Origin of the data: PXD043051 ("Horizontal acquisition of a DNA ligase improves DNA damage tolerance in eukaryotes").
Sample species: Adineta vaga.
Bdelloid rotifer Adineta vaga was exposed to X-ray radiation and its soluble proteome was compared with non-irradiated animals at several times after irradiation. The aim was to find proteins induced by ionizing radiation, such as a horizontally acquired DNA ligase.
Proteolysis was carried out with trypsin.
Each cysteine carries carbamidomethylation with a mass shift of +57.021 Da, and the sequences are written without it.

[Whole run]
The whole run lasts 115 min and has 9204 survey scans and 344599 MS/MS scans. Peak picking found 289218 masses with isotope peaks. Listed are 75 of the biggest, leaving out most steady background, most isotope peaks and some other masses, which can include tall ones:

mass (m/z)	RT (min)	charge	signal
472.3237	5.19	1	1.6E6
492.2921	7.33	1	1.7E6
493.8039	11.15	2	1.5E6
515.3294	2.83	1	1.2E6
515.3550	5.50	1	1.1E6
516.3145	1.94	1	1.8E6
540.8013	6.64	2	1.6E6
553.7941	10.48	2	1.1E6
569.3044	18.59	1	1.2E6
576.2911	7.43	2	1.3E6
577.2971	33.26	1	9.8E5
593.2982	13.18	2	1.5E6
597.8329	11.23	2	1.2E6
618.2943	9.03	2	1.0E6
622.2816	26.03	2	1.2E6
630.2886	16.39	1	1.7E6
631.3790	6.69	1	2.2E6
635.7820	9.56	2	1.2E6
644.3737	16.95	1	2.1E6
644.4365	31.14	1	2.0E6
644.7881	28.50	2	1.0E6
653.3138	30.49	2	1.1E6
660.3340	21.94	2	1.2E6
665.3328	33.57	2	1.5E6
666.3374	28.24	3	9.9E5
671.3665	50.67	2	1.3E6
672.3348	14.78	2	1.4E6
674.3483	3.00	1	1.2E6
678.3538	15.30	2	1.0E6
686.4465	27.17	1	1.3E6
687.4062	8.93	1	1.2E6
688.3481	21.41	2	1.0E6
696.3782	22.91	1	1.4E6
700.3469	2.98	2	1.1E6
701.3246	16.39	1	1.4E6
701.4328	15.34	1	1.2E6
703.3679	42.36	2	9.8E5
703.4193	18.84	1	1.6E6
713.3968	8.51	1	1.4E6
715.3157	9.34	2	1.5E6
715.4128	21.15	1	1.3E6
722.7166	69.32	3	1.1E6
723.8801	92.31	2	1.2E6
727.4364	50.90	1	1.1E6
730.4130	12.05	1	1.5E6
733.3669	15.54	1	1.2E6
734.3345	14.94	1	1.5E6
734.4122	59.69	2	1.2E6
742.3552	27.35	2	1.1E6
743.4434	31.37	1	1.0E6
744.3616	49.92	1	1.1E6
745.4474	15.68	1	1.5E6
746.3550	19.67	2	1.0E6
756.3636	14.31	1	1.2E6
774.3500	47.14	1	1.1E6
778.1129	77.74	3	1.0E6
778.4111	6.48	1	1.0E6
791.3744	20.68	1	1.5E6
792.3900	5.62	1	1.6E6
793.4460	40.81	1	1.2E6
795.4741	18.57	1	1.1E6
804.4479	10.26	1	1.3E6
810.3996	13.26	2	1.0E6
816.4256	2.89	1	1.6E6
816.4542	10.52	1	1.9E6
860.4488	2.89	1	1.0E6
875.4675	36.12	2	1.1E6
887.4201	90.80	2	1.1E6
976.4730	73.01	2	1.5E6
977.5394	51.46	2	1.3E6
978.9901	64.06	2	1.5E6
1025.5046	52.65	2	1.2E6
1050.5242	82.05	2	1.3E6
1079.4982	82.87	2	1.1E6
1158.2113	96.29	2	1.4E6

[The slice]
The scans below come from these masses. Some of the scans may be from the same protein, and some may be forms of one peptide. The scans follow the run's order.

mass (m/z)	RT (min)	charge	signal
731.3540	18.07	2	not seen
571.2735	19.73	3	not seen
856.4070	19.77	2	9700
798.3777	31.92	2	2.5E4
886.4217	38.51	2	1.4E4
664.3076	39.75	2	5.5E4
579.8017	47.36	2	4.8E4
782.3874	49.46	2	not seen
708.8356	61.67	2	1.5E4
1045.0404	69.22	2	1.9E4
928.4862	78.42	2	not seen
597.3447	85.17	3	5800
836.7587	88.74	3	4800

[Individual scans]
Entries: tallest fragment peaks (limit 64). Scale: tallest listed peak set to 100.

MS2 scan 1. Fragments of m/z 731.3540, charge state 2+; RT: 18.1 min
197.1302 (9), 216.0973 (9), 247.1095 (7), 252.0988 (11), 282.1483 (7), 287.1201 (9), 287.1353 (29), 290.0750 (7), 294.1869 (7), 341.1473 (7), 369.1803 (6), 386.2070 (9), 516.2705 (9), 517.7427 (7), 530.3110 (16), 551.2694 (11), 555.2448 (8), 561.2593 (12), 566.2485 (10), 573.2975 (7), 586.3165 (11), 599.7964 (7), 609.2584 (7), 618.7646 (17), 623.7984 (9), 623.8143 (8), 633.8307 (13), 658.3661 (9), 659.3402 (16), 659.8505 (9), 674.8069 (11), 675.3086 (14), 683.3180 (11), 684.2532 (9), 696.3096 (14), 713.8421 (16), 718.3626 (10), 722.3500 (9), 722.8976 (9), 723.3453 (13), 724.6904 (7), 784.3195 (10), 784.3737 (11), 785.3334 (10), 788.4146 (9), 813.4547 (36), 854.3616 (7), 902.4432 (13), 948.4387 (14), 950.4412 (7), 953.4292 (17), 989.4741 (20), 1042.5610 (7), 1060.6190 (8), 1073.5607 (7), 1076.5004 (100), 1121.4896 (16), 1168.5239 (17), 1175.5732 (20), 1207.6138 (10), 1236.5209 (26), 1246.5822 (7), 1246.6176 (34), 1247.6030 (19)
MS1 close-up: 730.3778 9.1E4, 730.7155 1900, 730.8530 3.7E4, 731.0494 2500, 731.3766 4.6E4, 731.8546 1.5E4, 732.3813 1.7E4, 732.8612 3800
Possible identities:
* SQAVSSDEQHVFK (0.99)
Peak annotations: {"294.1869": "y2", "530.3110": "y4", "658.3661": "y5", "902.4432": "y7", "989.4741": "y8", "1076.5004": "y9", "1175.5732": "y10", "1246.6176": "y11", "623.8143": "y11²⁺", "216.0973": "b2", "287.1353": "b3", "386.2070": "b4", "1168.5239": "b11", "369.1803": "b4-NH3", "722.3500": "precursor-H2O²⁺"}

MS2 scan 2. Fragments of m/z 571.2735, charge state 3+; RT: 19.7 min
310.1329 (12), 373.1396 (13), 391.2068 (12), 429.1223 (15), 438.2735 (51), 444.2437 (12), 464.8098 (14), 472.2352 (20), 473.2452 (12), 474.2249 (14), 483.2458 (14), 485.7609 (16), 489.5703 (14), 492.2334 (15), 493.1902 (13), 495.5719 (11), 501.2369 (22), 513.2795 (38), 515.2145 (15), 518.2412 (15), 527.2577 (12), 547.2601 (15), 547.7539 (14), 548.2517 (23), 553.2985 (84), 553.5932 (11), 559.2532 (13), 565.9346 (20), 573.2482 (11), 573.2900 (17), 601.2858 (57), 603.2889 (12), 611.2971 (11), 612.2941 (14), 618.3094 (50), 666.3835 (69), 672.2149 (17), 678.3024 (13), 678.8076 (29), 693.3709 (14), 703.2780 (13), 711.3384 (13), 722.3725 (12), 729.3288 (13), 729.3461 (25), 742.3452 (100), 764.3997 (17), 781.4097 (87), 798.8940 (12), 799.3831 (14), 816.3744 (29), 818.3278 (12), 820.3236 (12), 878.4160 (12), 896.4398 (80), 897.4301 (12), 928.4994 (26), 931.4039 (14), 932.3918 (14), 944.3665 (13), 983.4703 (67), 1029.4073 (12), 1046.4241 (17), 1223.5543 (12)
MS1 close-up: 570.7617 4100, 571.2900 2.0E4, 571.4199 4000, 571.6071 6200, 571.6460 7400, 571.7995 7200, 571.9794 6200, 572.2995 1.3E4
Possible identities: no reliable match

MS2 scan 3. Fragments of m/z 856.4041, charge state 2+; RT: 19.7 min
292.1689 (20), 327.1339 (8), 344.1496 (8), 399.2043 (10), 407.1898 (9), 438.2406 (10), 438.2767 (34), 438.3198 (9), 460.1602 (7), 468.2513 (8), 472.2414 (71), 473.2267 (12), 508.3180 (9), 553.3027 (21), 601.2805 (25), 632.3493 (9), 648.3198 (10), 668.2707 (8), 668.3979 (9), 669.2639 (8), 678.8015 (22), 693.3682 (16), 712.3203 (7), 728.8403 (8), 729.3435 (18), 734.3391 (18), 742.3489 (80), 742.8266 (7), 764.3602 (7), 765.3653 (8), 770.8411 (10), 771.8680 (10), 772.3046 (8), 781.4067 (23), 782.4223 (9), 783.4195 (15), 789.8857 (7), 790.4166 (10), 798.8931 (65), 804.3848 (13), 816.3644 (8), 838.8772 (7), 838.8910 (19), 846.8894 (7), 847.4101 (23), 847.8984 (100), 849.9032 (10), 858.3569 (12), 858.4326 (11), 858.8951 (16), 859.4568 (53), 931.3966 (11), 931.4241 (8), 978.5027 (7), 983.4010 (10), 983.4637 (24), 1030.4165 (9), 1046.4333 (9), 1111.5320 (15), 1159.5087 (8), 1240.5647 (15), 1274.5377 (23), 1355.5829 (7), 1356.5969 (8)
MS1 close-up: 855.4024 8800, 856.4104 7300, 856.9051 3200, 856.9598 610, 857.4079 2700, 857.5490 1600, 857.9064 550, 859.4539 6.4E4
Possible identities: no peptide assigned

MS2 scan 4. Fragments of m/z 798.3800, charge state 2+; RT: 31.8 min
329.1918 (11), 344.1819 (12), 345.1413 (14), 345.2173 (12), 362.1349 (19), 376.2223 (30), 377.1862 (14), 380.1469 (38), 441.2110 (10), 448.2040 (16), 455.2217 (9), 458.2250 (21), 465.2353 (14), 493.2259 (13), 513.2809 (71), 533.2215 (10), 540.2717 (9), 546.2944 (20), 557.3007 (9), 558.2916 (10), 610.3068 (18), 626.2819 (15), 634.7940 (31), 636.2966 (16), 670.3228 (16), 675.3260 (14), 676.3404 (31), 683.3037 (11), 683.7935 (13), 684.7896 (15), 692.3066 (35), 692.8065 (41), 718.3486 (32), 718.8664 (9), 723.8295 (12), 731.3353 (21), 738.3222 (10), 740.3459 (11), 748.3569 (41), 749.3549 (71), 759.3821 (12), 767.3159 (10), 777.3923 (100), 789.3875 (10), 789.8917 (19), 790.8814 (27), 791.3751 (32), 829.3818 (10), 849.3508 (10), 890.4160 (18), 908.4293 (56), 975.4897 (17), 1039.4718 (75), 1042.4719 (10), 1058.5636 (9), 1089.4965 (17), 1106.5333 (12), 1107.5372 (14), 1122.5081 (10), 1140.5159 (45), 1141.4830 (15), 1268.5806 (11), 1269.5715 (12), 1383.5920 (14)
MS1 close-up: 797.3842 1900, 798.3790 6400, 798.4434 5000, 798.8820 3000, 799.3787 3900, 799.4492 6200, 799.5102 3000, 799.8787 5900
Possible identities:
* VLDQTMMTYHTQK (0.99)
Peak annotations: {"376.2223": "y3", "513.2809": "y4", "676.3404": "y5", "777.3923": "y6", "908.4293": "y7", "1039.4718": "y8", "1140.5159": "y9", "1268.5806": "y10", "634.7940": "y10²⁺", "1383.5920": "y11", "692.3066": "y11²⁺", "557.3007": "b5", "759.3821": "y6-H2O", "890.4160": "y7-H2O", "1122.5081": "y9-H2O", "626.2819": "y10-NH3²⁺", "683.3037": "y11-H2O²⁺", "683.7935": "y11-NH3²⁺", "740.3459": "y12-NH3²⁺", "540.2717": "b5-NH3", "670.3228": "b6-H2O", "789.3875": "precursor-H2O²⁺", "345.1413": "int DQT", "458.2250": "int LDQT", "533.2215": "int MTYH", "692.8065": "y11²⁺ iso1"}

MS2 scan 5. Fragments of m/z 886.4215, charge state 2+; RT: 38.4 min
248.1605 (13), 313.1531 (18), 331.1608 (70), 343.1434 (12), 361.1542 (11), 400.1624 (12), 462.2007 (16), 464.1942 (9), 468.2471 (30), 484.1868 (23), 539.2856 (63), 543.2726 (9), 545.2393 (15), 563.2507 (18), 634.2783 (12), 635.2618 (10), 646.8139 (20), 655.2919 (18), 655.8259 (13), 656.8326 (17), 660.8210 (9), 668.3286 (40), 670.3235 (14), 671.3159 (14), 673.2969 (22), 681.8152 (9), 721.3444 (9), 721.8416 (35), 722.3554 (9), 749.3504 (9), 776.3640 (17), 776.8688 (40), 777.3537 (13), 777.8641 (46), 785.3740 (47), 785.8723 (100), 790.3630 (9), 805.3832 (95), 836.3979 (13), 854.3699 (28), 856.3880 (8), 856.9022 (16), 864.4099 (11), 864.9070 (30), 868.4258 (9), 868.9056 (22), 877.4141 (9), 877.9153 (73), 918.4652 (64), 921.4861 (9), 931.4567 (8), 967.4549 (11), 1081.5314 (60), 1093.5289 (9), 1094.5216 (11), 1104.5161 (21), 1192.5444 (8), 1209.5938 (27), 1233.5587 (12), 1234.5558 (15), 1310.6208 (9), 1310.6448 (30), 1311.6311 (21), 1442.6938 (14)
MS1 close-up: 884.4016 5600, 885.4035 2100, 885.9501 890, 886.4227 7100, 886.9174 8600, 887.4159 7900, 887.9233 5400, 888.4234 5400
Possible identities:
* TTQMTQYLHEAGYTK (0.99)
Peak annotations: {"248.1605": "y2", "468.2471": "y4", "539.2856": "y5", "668.3286": "y6", "805.3832": "y7", "918.4652": "y8", "1081.5314": "y9", "1209.5938": "y10", "1310.6448": "y11", "655.8259": "y11²⁺", "721.3444": "y12²⁺", "785.3740": "y13²⁺", "331.1608": "b3", "462.2007": "b4", "563.2507": "b5", "854.3699": "b7", "967.4549": "b8", "1104.5161": "b9", "1233.5587": "b10", "646.8139": "y11-H2O²⁺", "776.3640": "y13-H2O²⁺", "776.8688": "y13-NH3²⁺", "313.1531": "b3-H2O", "545.2393": "b5-H2O", "673.2969": "b6-H2O", "877.4141": "precursor-H2O²⁺", "877.9153": "precursor-NH3²⁺", "343.1434": "int TQM-H2O", "361.1542": "int TQM", "1234.5558": "b10 iso1"}

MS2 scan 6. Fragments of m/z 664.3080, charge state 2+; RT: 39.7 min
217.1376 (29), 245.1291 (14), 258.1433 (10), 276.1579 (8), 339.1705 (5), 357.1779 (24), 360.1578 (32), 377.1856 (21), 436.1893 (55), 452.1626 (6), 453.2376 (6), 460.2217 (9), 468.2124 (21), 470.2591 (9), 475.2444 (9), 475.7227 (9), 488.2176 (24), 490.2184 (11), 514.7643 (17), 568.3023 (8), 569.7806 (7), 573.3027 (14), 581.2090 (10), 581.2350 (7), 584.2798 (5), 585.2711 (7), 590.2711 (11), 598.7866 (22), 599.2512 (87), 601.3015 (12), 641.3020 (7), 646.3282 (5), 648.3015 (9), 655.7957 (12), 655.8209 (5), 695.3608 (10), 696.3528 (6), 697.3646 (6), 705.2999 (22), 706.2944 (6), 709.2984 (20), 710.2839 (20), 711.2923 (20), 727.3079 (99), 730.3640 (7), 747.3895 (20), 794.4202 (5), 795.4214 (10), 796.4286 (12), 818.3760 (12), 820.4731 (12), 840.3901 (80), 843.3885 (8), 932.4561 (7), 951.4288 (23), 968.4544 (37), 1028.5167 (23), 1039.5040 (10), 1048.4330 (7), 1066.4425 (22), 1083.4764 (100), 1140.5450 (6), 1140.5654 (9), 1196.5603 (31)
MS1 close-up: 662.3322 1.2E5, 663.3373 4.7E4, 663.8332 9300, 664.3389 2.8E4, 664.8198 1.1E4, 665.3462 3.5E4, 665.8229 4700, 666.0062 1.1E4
Possible identities:
* MLDQLQYCEK (0.99)
Peak annotations: {"276.1579": "y2", "436.1893": "y3", "599.2512": "y4", "727.3079": "y5", "840.3901": "y6", "968.4544": "y7", "1083.4764": "y8", "1196.5603": "y9", "598.7866": "y9²⁺", "245.1291": "b2", "360.1578": "b3", "488.2176": "b4", "601.3015": "b5", "258.1433": "y2-H2O", "581.2350": "y4-H2O", "709.2984": "y5-H2O", "710.2839": "y5-NH3", "951.4288": "y7-NH3", "475.7227": "y7-H2O²⁺", "1066.4425": "y8-NH3", "590.2711": "y9-NH3²⁺", "584.2798": "b5-NH3", "217.1376": "a2", "460.2217": "a4", "573.3027": "a5", "655.7957": "precursor-NH3²⁺", "357.1779": "int LDQ", "452.1626": "int QYC", "470.2591": "int LDQL"}

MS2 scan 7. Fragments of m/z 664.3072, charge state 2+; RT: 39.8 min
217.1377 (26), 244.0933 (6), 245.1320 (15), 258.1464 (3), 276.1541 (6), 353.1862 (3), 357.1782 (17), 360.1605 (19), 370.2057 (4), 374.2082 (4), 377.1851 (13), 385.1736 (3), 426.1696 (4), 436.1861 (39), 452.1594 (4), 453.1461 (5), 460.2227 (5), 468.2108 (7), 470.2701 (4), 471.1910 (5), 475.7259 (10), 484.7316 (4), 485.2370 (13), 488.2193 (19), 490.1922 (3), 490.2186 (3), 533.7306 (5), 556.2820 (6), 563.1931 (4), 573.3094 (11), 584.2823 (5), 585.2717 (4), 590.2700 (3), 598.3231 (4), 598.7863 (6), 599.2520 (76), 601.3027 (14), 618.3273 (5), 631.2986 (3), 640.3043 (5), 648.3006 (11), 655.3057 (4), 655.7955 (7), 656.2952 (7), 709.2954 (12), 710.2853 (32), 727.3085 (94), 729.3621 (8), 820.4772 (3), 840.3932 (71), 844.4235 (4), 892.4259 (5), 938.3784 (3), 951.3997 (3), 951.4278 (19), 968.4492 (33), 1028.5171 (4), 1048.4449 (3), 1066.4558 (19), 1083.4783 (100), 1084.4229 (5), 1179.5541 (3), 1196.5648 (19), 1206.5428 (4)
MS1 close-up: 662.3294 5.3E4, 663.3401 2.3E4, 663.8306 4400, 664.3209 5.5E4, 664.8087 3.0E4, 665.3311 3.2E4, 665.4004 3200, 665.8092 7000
Same precursor as scan 6 and at about the same time. Recurring here: scan 6's y3, y4, y5, y6, y7, y8, y9 and y9²⁺.
Possible identities:
* MLDQLQYCEK (0.99)
Peak annotations: {"276.1541": "y2", "436.1861": "y3", "599.2520": "y4", "727.3085": "y5", "840.3932": "y6", "968.4492": "y7", "484.7316": "y7²⁺", "1083.4783": "y8", "1196.5648": "y9", "598.7863": "y9²⁺", "245.1320": "b2", "360.1605": "b3", "488.2193": "b4", "601.3027": "b5", "729.3621": "b6", "892.4259": "b7", "258.1464": "y2-H2O", "709.2954": "y5-H2O", "710.2853": "y5-NH3", "951.4278": "y7-NH3", "475.7259": "y7-H2O²⁺", "1066.4558": "y8-NH3", "533.7306": "y8-NH3²⁺", "590.2700": "y9-NH3²⁺", "471.1910": "b4-NH3", "584.2823": "b5-NH3", "217.1377": "a2", "460.2227": "a4", "573.3094": "a5", "655.3057": "precursor-H2O²⁺", "655.7955": "precursor-NH3²⁺", "244.0933": "int DQ", "357.1782": "int LDQ", "452.1594": "int QYC", "453.1461": "int YCE", "485.2370": "int DQLQ", "656.2952": "precursor-NH3²⁺ iso1"}

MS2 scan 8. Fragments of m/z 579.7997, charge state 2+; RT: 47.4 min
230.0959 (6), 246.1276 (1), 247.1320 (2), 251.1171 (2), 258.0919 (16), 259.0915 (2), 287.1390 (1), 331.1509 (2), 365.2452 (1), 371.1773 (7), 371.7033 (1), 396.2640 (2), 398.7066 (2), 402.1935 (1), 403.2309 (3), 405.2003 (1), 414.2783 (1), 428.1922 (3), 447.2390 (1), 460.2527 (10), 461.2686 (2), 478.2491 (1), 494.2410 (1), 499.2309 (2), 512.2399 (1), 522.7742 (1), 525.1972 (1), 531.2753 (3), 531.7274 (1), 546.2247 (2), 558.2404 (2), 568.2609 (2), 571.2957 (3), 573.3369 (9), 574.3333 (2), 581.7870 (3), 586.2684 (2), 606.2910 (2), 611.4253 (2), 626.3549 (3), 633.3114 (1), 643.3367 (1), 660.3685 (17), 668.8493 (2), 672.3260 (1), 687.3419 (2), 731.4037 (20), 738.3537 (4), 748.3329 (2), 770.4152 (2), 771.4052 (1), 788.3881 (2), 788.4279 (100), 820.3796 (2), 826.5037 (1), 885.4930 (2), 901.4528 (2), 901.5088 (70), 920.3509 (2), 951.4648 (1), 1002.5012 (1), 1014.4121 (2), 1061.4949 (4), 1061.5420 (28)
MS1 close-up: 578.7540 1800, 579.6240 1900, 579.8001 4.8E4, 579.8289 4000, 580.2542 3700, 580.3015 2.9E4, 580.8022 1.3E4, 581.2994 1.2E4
Possible identities:
* PCIGASIGVER (0.99)
Peak annotations: {"403.2309": "y3", "460.2527": "y4", "573.3369": "y5", "660.3685": "y6", "731.4037": "y7", "788.4279": "y8", "901.5088": "y9", "1061.5420": "y10", "531.2753": "y10²⁺", "258.0919": "b2", "371.1773": "b3", "428.1922": "b4", "499.2309": "b5", "586.2684": "b6", "287.1390": "y2-NH3", "643.3367": "y6-NH3", "770.4152": "y8-H2O", "771.4052": "y8-NH3", "568.2609": "b6-H2O", "738.3537": "b8-H2O", "230.0959": "a2", "571.2957": "precursor-NH3²⁺"}

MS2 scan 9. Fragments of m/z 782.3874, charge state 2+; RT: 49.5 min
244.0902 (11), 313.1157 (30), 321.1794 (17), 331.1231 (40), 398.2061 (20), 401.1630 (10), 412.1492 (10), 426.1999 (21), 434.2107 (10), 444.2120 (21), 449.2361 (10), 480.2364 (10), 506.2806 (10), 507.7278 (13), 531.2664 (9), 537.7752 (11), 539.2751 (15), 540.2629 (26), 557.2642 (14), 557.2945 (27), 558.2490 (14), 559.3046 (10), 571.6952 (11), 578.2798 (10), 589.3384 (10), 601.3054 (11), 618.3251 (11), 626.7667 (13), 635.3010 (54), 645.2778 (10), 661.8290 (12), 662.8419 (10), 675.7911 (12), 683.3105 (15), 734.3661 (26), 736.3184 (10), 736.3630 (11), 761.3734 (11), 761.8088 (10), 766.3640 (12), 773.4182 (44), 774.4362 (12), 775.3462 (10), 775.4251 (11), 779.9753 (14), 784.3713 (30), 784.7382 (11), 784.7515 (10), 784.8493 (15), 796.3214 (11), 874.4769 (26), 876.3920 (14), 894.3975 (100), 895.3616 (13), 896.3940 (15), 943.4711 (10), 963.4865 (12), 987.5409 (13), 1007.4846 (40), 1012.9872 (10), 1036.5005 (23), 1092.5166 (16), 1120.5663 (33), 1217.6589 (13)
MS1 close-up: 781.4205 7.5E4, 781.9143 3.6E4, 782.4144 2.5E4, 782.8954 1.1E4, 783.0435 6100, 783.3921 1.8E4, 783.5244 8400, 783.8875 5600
Possible identities:
* ENSIIICVGETGSGK (0.99)
Peak annotations: {"449.2361": "y5", "578.2798": "y6", "635.3010": "y7", "734.3661": "y8", "894.3975": "y9", "1007.4846": "y10", "1120.5663": "y11", "244.0902": "b2", "331.1231": "b3", "444.2120": "b4", "557.2945": "b5", "876.3920": "y9-H2O", "313.1157": "b3-H2O", "426.1999": "b4-H2O", "540.2629": "b5-NH3"}

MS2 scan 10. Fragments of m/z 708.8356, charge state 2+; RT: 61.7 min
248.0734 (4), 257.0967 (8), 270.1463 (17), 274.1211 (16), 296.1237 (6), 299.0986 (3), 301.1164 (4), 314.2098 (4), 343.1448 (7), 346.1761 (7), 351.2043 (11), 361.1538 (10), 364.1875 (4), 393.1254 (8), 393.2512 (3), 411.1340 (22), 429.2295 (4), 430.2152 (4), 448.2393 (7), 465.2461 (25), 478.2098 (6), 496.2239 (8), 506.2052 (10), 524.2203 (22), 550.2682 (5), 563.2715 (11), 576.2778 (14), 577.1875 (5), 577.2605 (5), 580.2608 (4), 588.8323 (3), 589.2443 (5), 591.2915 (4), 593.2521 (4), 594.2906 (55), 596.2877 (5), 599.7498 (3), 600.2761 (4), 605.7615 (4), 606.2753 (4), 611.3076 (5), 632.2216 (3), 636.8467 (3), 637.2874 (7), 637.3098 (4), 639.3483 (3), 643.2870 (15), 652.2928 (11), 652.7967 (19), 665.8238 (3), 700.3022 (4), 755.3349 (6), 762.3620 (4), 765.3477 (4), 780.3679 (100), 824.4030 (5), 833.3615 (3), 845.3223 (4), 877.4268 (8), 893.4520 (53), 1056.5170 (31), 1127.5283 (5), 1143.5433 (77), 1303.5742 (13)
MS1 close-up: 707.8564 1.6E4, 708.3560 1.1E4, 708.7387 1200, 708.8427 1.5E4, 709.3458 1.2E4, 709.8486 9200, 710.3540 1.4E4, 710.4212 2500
Possible identities:
* LCSYLWT[+27.9949]NGFK (0.90)
Peak annotations: {"351.2043": "y3", "465.2461": "y4", "594.2906": "y5", "780.3679": "y6", "893.4520": "y7", "1056.5170": "y8", "1143.5433": "y9", "1303.5742": "y10", "652.2928": "y10²⁺", "274.1211": "b2", "361.1538": "b3", "524.2203": "b4", "637.3098": "b5", "576.2778": "y5-H2O", "577.2605": "y5-NH3", "762.3620": "y6-H2O", "563.2715": "y9-H2O²⁺", "643.2870": "y10-H2O²⁺", "343.1448": "b3-H2O", "506.2052": "b4-H2O", "496.2239": "a4", "301.1164": "int T[+27.9949]NG", "346.1761": "int SYL-H2O", "364.1875": "int SYL", "393.1254": "int CSY-H2O", "411.1340": "int CSY", "550.2682": "int SYLW"}

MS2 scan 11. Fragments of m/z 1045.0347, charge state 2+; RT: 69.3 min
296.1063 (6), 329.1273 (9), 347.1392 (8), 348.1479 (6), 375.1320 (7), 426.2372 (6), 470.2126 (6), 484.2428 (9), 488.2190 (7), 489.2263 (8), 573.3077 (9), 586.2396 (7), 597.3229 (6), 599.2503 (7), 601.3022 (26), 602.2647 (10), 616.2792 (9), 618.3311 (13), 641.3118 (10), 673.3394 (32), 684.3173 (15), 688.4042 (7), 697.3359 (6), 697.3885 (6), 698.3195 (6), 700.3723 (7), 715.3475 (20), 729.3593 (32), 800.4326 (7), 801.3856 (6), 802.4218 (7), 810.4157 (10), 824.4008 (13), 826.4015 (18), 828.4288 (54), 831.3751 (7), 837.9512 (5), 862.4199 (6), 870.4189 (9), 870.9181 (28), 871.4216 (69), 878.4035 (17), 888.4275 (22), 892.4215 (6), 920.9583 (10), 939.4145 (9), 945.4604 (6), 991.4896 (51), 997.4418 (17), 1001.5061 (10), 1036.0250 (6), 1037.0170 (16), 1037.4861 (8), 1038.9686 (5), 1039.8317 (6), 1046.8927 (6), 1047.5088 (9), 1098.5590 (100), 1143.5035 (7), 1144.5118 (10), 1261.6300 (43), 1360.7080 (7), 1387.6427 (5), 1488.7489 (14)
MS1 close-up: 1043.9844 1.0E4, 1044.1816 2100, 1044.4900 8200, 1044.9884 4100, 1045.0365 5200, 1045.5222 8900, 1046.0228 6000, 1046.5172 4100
Possible identities:
* IGMDALQIYPVSQANANQR (0.90)
Peak annotations: {"673.3394": "y6", "801.3856": "y7", "888.4275": "y8", "1360.7080": "y12", "1488.7489": "y13", "488.2190": "b5", "601.3022": "b6", "729.3593": "b7", "870.4189": "y8-H2O", "828.4288": "y15-NH3²⁺", "470.2126": "b5-H2O", "573.3077": "a6", "1036.0250": "precursor-H2O²⁺", "375.1320": "int GMDA"}

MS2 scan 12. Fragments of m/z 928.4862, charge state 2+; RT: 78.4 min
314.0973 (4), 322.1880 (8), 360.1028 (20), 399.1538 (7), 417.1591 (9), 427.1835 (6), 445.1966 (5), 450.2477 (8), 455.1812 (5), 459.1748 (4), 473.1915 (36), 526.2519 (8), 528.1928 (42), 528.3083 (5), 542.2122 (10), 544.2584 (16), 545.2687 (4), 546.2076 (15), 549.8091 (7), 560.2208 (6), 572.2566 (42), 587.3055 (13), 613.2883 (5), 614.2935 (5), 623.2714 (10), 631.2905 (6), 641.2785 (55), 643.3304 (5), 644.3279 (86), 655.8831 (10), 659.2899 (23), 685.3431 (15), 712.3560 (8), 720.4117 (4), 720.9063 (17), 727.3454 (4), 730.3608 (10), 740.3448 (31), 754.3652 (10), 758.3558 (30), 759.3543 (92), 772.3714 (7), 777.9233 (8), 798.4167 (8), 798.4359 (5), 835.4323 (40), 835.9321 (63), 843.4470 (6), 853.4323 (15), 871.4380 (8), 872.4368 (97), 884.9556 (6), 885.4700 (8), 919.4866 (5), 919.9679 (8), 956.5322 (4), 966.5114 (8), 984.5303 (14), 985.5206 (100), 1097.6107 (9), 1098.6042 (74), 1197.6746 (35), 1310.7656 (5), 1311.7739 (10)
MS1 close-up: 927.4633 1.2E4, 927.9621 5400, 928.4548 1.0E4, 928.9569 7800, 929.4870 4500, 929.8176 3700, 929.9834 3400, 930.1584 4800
Possible identities: unidentified
Some peaks fit a peptide that may have been co-isolated: SVNDELVLLIDGHQFR (2+), giving y2 322.1880, y3 450.2477, y4 587.3055, y5 644.3279, y6 759.3543, y7 872.4368, y8 985.5206, y9 1098.6042, y10 1197.6746, y11 1310.7656

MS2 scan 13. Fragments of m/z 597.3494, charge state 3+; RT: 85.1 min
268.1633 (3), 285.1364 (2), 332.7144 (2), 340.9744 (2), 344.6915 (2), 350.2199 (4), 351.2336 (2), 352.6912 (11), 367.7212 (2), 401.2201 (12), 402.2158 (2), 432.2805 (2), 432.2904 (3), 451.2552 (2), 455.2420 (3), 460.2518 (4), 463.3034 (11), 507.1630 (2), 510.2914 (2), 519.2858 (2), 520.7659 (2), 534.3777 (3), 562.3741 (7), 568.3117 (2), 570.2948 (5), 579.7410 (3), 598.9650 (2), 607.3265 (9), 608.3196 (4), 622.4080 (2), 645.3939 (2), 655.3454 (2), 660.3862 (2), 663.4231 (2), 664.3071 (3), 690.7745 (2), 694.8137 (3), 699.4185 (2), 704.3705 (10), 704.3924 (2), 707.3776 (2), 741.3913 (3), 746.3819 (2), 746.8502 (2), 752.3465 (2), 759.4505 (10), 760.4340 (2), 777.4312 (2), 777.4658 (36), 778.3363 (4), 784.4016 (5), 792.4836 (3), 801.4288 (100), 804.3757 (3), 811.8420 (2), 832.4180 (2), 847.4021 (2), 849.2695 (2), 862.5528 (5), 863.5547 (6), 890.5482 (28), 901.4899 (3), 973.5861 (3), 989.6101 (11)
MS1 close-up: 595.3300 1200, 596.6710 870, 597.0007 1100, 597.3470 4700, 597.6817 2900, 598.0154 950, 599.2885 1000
Possible identities:
* VHLLVTNLVPPFLDGR (0.99)
Peak annotations: {"460.2518": "y4", "607.3265": "y5", "704.3705": "y6", "352.6912": "y6²⁺", "801.4288": "y7", "401.2201": "y7²⁺", "350.2199": "b3", "463.3034": "b4", "562.3741": "b5", "663.4231": "b6", "777.4658": "b7", "890.5482": "b8", "989.6101": "b9", "784.4016": "y7-NH3", "759.4505": "b7-H2O", "760.4340": "b7-NH3", "534.3777": "a5", "862.5528": "a8", "570.2948": "int PPFLD"}

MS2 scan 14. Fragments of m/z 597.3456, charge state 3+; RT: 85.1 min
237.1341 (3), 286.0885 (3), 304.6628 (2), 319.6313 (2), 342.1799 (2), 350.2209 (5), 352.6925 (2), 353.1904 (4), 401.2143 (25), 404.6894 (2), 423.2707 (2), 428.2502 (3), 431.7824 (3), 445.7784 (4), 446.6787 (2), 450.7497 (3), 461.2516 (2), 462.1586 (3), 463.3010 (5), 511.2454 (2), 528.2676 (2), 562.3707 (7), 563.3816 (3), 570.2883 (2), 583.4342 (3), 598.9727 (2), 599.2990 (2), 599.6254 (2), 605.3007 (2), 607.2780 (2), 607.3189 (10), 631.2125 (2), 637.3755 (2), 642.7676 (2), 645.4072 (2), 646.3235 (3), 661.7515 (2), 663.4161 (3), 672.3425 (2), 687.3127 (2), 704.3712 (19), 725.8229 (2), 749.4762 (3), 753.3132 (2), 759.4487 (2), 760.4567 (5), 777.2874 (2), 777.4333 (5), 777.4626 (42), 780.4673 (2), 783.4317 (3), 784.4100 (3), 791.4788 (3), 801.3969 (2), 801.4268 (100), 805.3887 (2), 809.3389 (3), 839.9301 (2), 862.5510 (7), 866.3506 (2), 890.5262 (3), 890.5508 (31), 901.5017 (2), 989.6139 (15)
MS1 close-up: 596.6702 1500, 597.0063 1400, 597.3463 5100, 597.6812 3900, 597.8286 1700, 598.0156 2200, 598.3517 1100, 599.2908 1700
The same precursor as scan 13 and at about the same time. Shared peaks include that scan's b7, b8, b9, y5, y6, y6²⁺, y7 and y7²⁺.
Possible identities:
* VHLLVTNLVPPFLDGR (0.99)
Peak annotations: {"607.3189": "y5", "704.3712": "y6", "352.6925": "y6²⁺", "801.4268": "y7", "401.2143": "y7²⁺", "450.7497": "y8²⁺", "237.1341": "b2", "350.2209": "b3", "463.3010": "b4", "562.3707": "b5", "663.4161": "b6", "777.4626": "b7", "890.5508": "b8", "445.7784": "b8²⁺", "989.6139": "b9", "784.4100": "y7-NH3", "645.4072": "b6-H2O", "759.4487": "b7-H2O", "862.5510": "a8", "342.1799": "int PPF", "428.2502": "int LVTN", "570.2883": "int PPFLD"}

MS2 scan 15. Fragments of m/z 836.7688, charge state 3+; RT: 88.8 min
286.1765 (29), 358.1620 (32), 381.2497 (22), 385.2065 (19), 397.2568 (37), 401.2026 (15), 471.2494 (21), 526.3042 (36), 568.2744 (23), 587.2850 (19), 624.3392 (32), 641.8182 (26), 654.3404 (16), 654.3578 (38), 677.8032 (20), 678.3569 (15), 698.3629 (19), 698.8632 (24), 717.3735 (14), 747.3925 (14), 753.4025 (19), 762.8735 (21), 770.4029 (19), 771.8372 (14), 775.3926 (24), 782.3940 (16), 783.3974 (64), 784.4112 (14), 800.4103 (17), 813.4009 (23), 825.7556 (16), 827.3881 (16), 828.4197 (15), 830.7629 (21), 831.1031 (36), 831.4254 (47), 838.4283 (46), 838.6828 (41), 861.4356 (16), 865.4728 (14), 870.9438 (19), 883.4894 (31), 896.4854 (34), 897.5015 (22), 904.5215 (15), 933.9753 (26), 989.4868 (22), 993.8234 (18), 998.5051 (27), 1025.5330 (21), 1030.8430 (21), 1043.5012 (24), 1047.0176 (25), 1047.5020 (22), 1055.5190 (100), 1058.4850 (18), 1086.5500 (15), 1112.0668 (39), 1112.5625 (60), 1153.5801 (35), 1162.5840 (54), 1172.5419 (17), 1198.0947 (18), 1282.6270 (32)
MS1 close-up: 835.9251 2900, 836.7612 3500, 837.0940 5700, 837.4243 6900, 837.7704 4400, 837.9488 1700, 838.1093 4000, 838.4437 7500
Possible identities:
* LATLDQQLTELEQELEQEHLK (0.99)
Peak annotations: {"397.2568": "y3", "526.3042": "y4", "654.3578": "y5", "783.3974": "y6", "896.4854": "y7", "1025.5330": "y8", "1153.5801": "y9", "1282.6270": "y10", "641.8182": "y10²⁺", "698.3629": "y11²⁺", "762.8735": "y12²⁺", "813.4009": "y13²⁺", "933.9753": "y15²⁺", "1055.5190": "y17²⁺", "1112.0668": "y18²⁺", "1162.5840": "y19²⁺", "775.3926": "y19³⁺", "1198.0947": "y20²⁺", "286.1765": "b3", "770.4029": "b7", "883.4894": "b8", "861.4356": "y14-NH3²⁺", "989.4868": "y16-NH3²⁺", "1047.0176": "y17-NH3²⁺", "381.2497": "b4-H2O", "624.3392": "b6-H2O", "865.4728": "b8-H2O", "830.7629": "precursor-H2O³⁺", "831.1031": "precursor-NH3³⁺", "401.2026": "int ATLD", "698.8632": "y11²⁺ iso1", "1112.5625": "y18²⁺ iso1"}

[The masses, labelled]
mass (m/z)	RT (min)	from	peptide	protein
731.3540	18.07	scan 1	SQAVSSDEQHVFK	a variant or close relative of RNA helicase (A0A814CVN7)
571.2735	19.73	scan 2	unassigned	-
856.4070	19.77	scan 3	unassigned	-
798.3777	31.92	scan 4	VLDQTMMTYHTQK	Calcium-transporting ATPase (A0A814FN73)
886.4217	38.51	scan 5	TTQMTQYLHEAGYTK	RNA helicase (A0A814CVN7)
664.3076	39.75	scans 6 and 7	MLDQLQYCEK	histidine--tRNA ligase (A0A818X207)
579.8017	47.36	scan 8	PCIGASIGVER	histidine--tRNA ligase (A0A818X207)
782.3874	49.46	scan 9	ENSIIICVGETGSGK	RNA helicase (A0A814CVN7)
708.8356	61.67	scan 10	LCSYLWT[+27.9949]NGFK	histidine--tRNA ligase (A0A818X207)
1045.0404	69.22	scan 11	IGMDALQIYPVSQANANQR	a variant or close relative of RNA helicase (A0A814CVN7)
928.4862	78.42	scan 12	unassigned	-
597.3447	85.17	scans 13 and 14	VHLLVTNLVPPFLDGR	RNA helicase (A0A814CVN7)
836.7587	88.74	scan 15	LATLDQQLTELEQELEQEHLK	Calcium-transporting ATPase (A0A814FN73)

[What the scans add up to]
- Scans 1, 5, 9, 11, 13 and 14: 5 peptides of RNA helicase (EDS130_LOCUS12151, A0A814CVN7, Adineta ricciae) or of its close relatives.
- Scans 4 and 15: 2 peptides of Calcium-transporting ATPase (XAT740_LOCUS12403, A0A814FN73, Adineta ricciae). These scans cover residues 1081-1101 and 1130-1142 of its 2354 residues.
- Scans 6, 7, 8 and 10: 3 peptides of histidine--tRNA ligase (OKA104_LOCUS14661, A0A818X207, Adineta steineri). These scans cover residues 409-419, 458-468 and 479-488 of its 551 residues.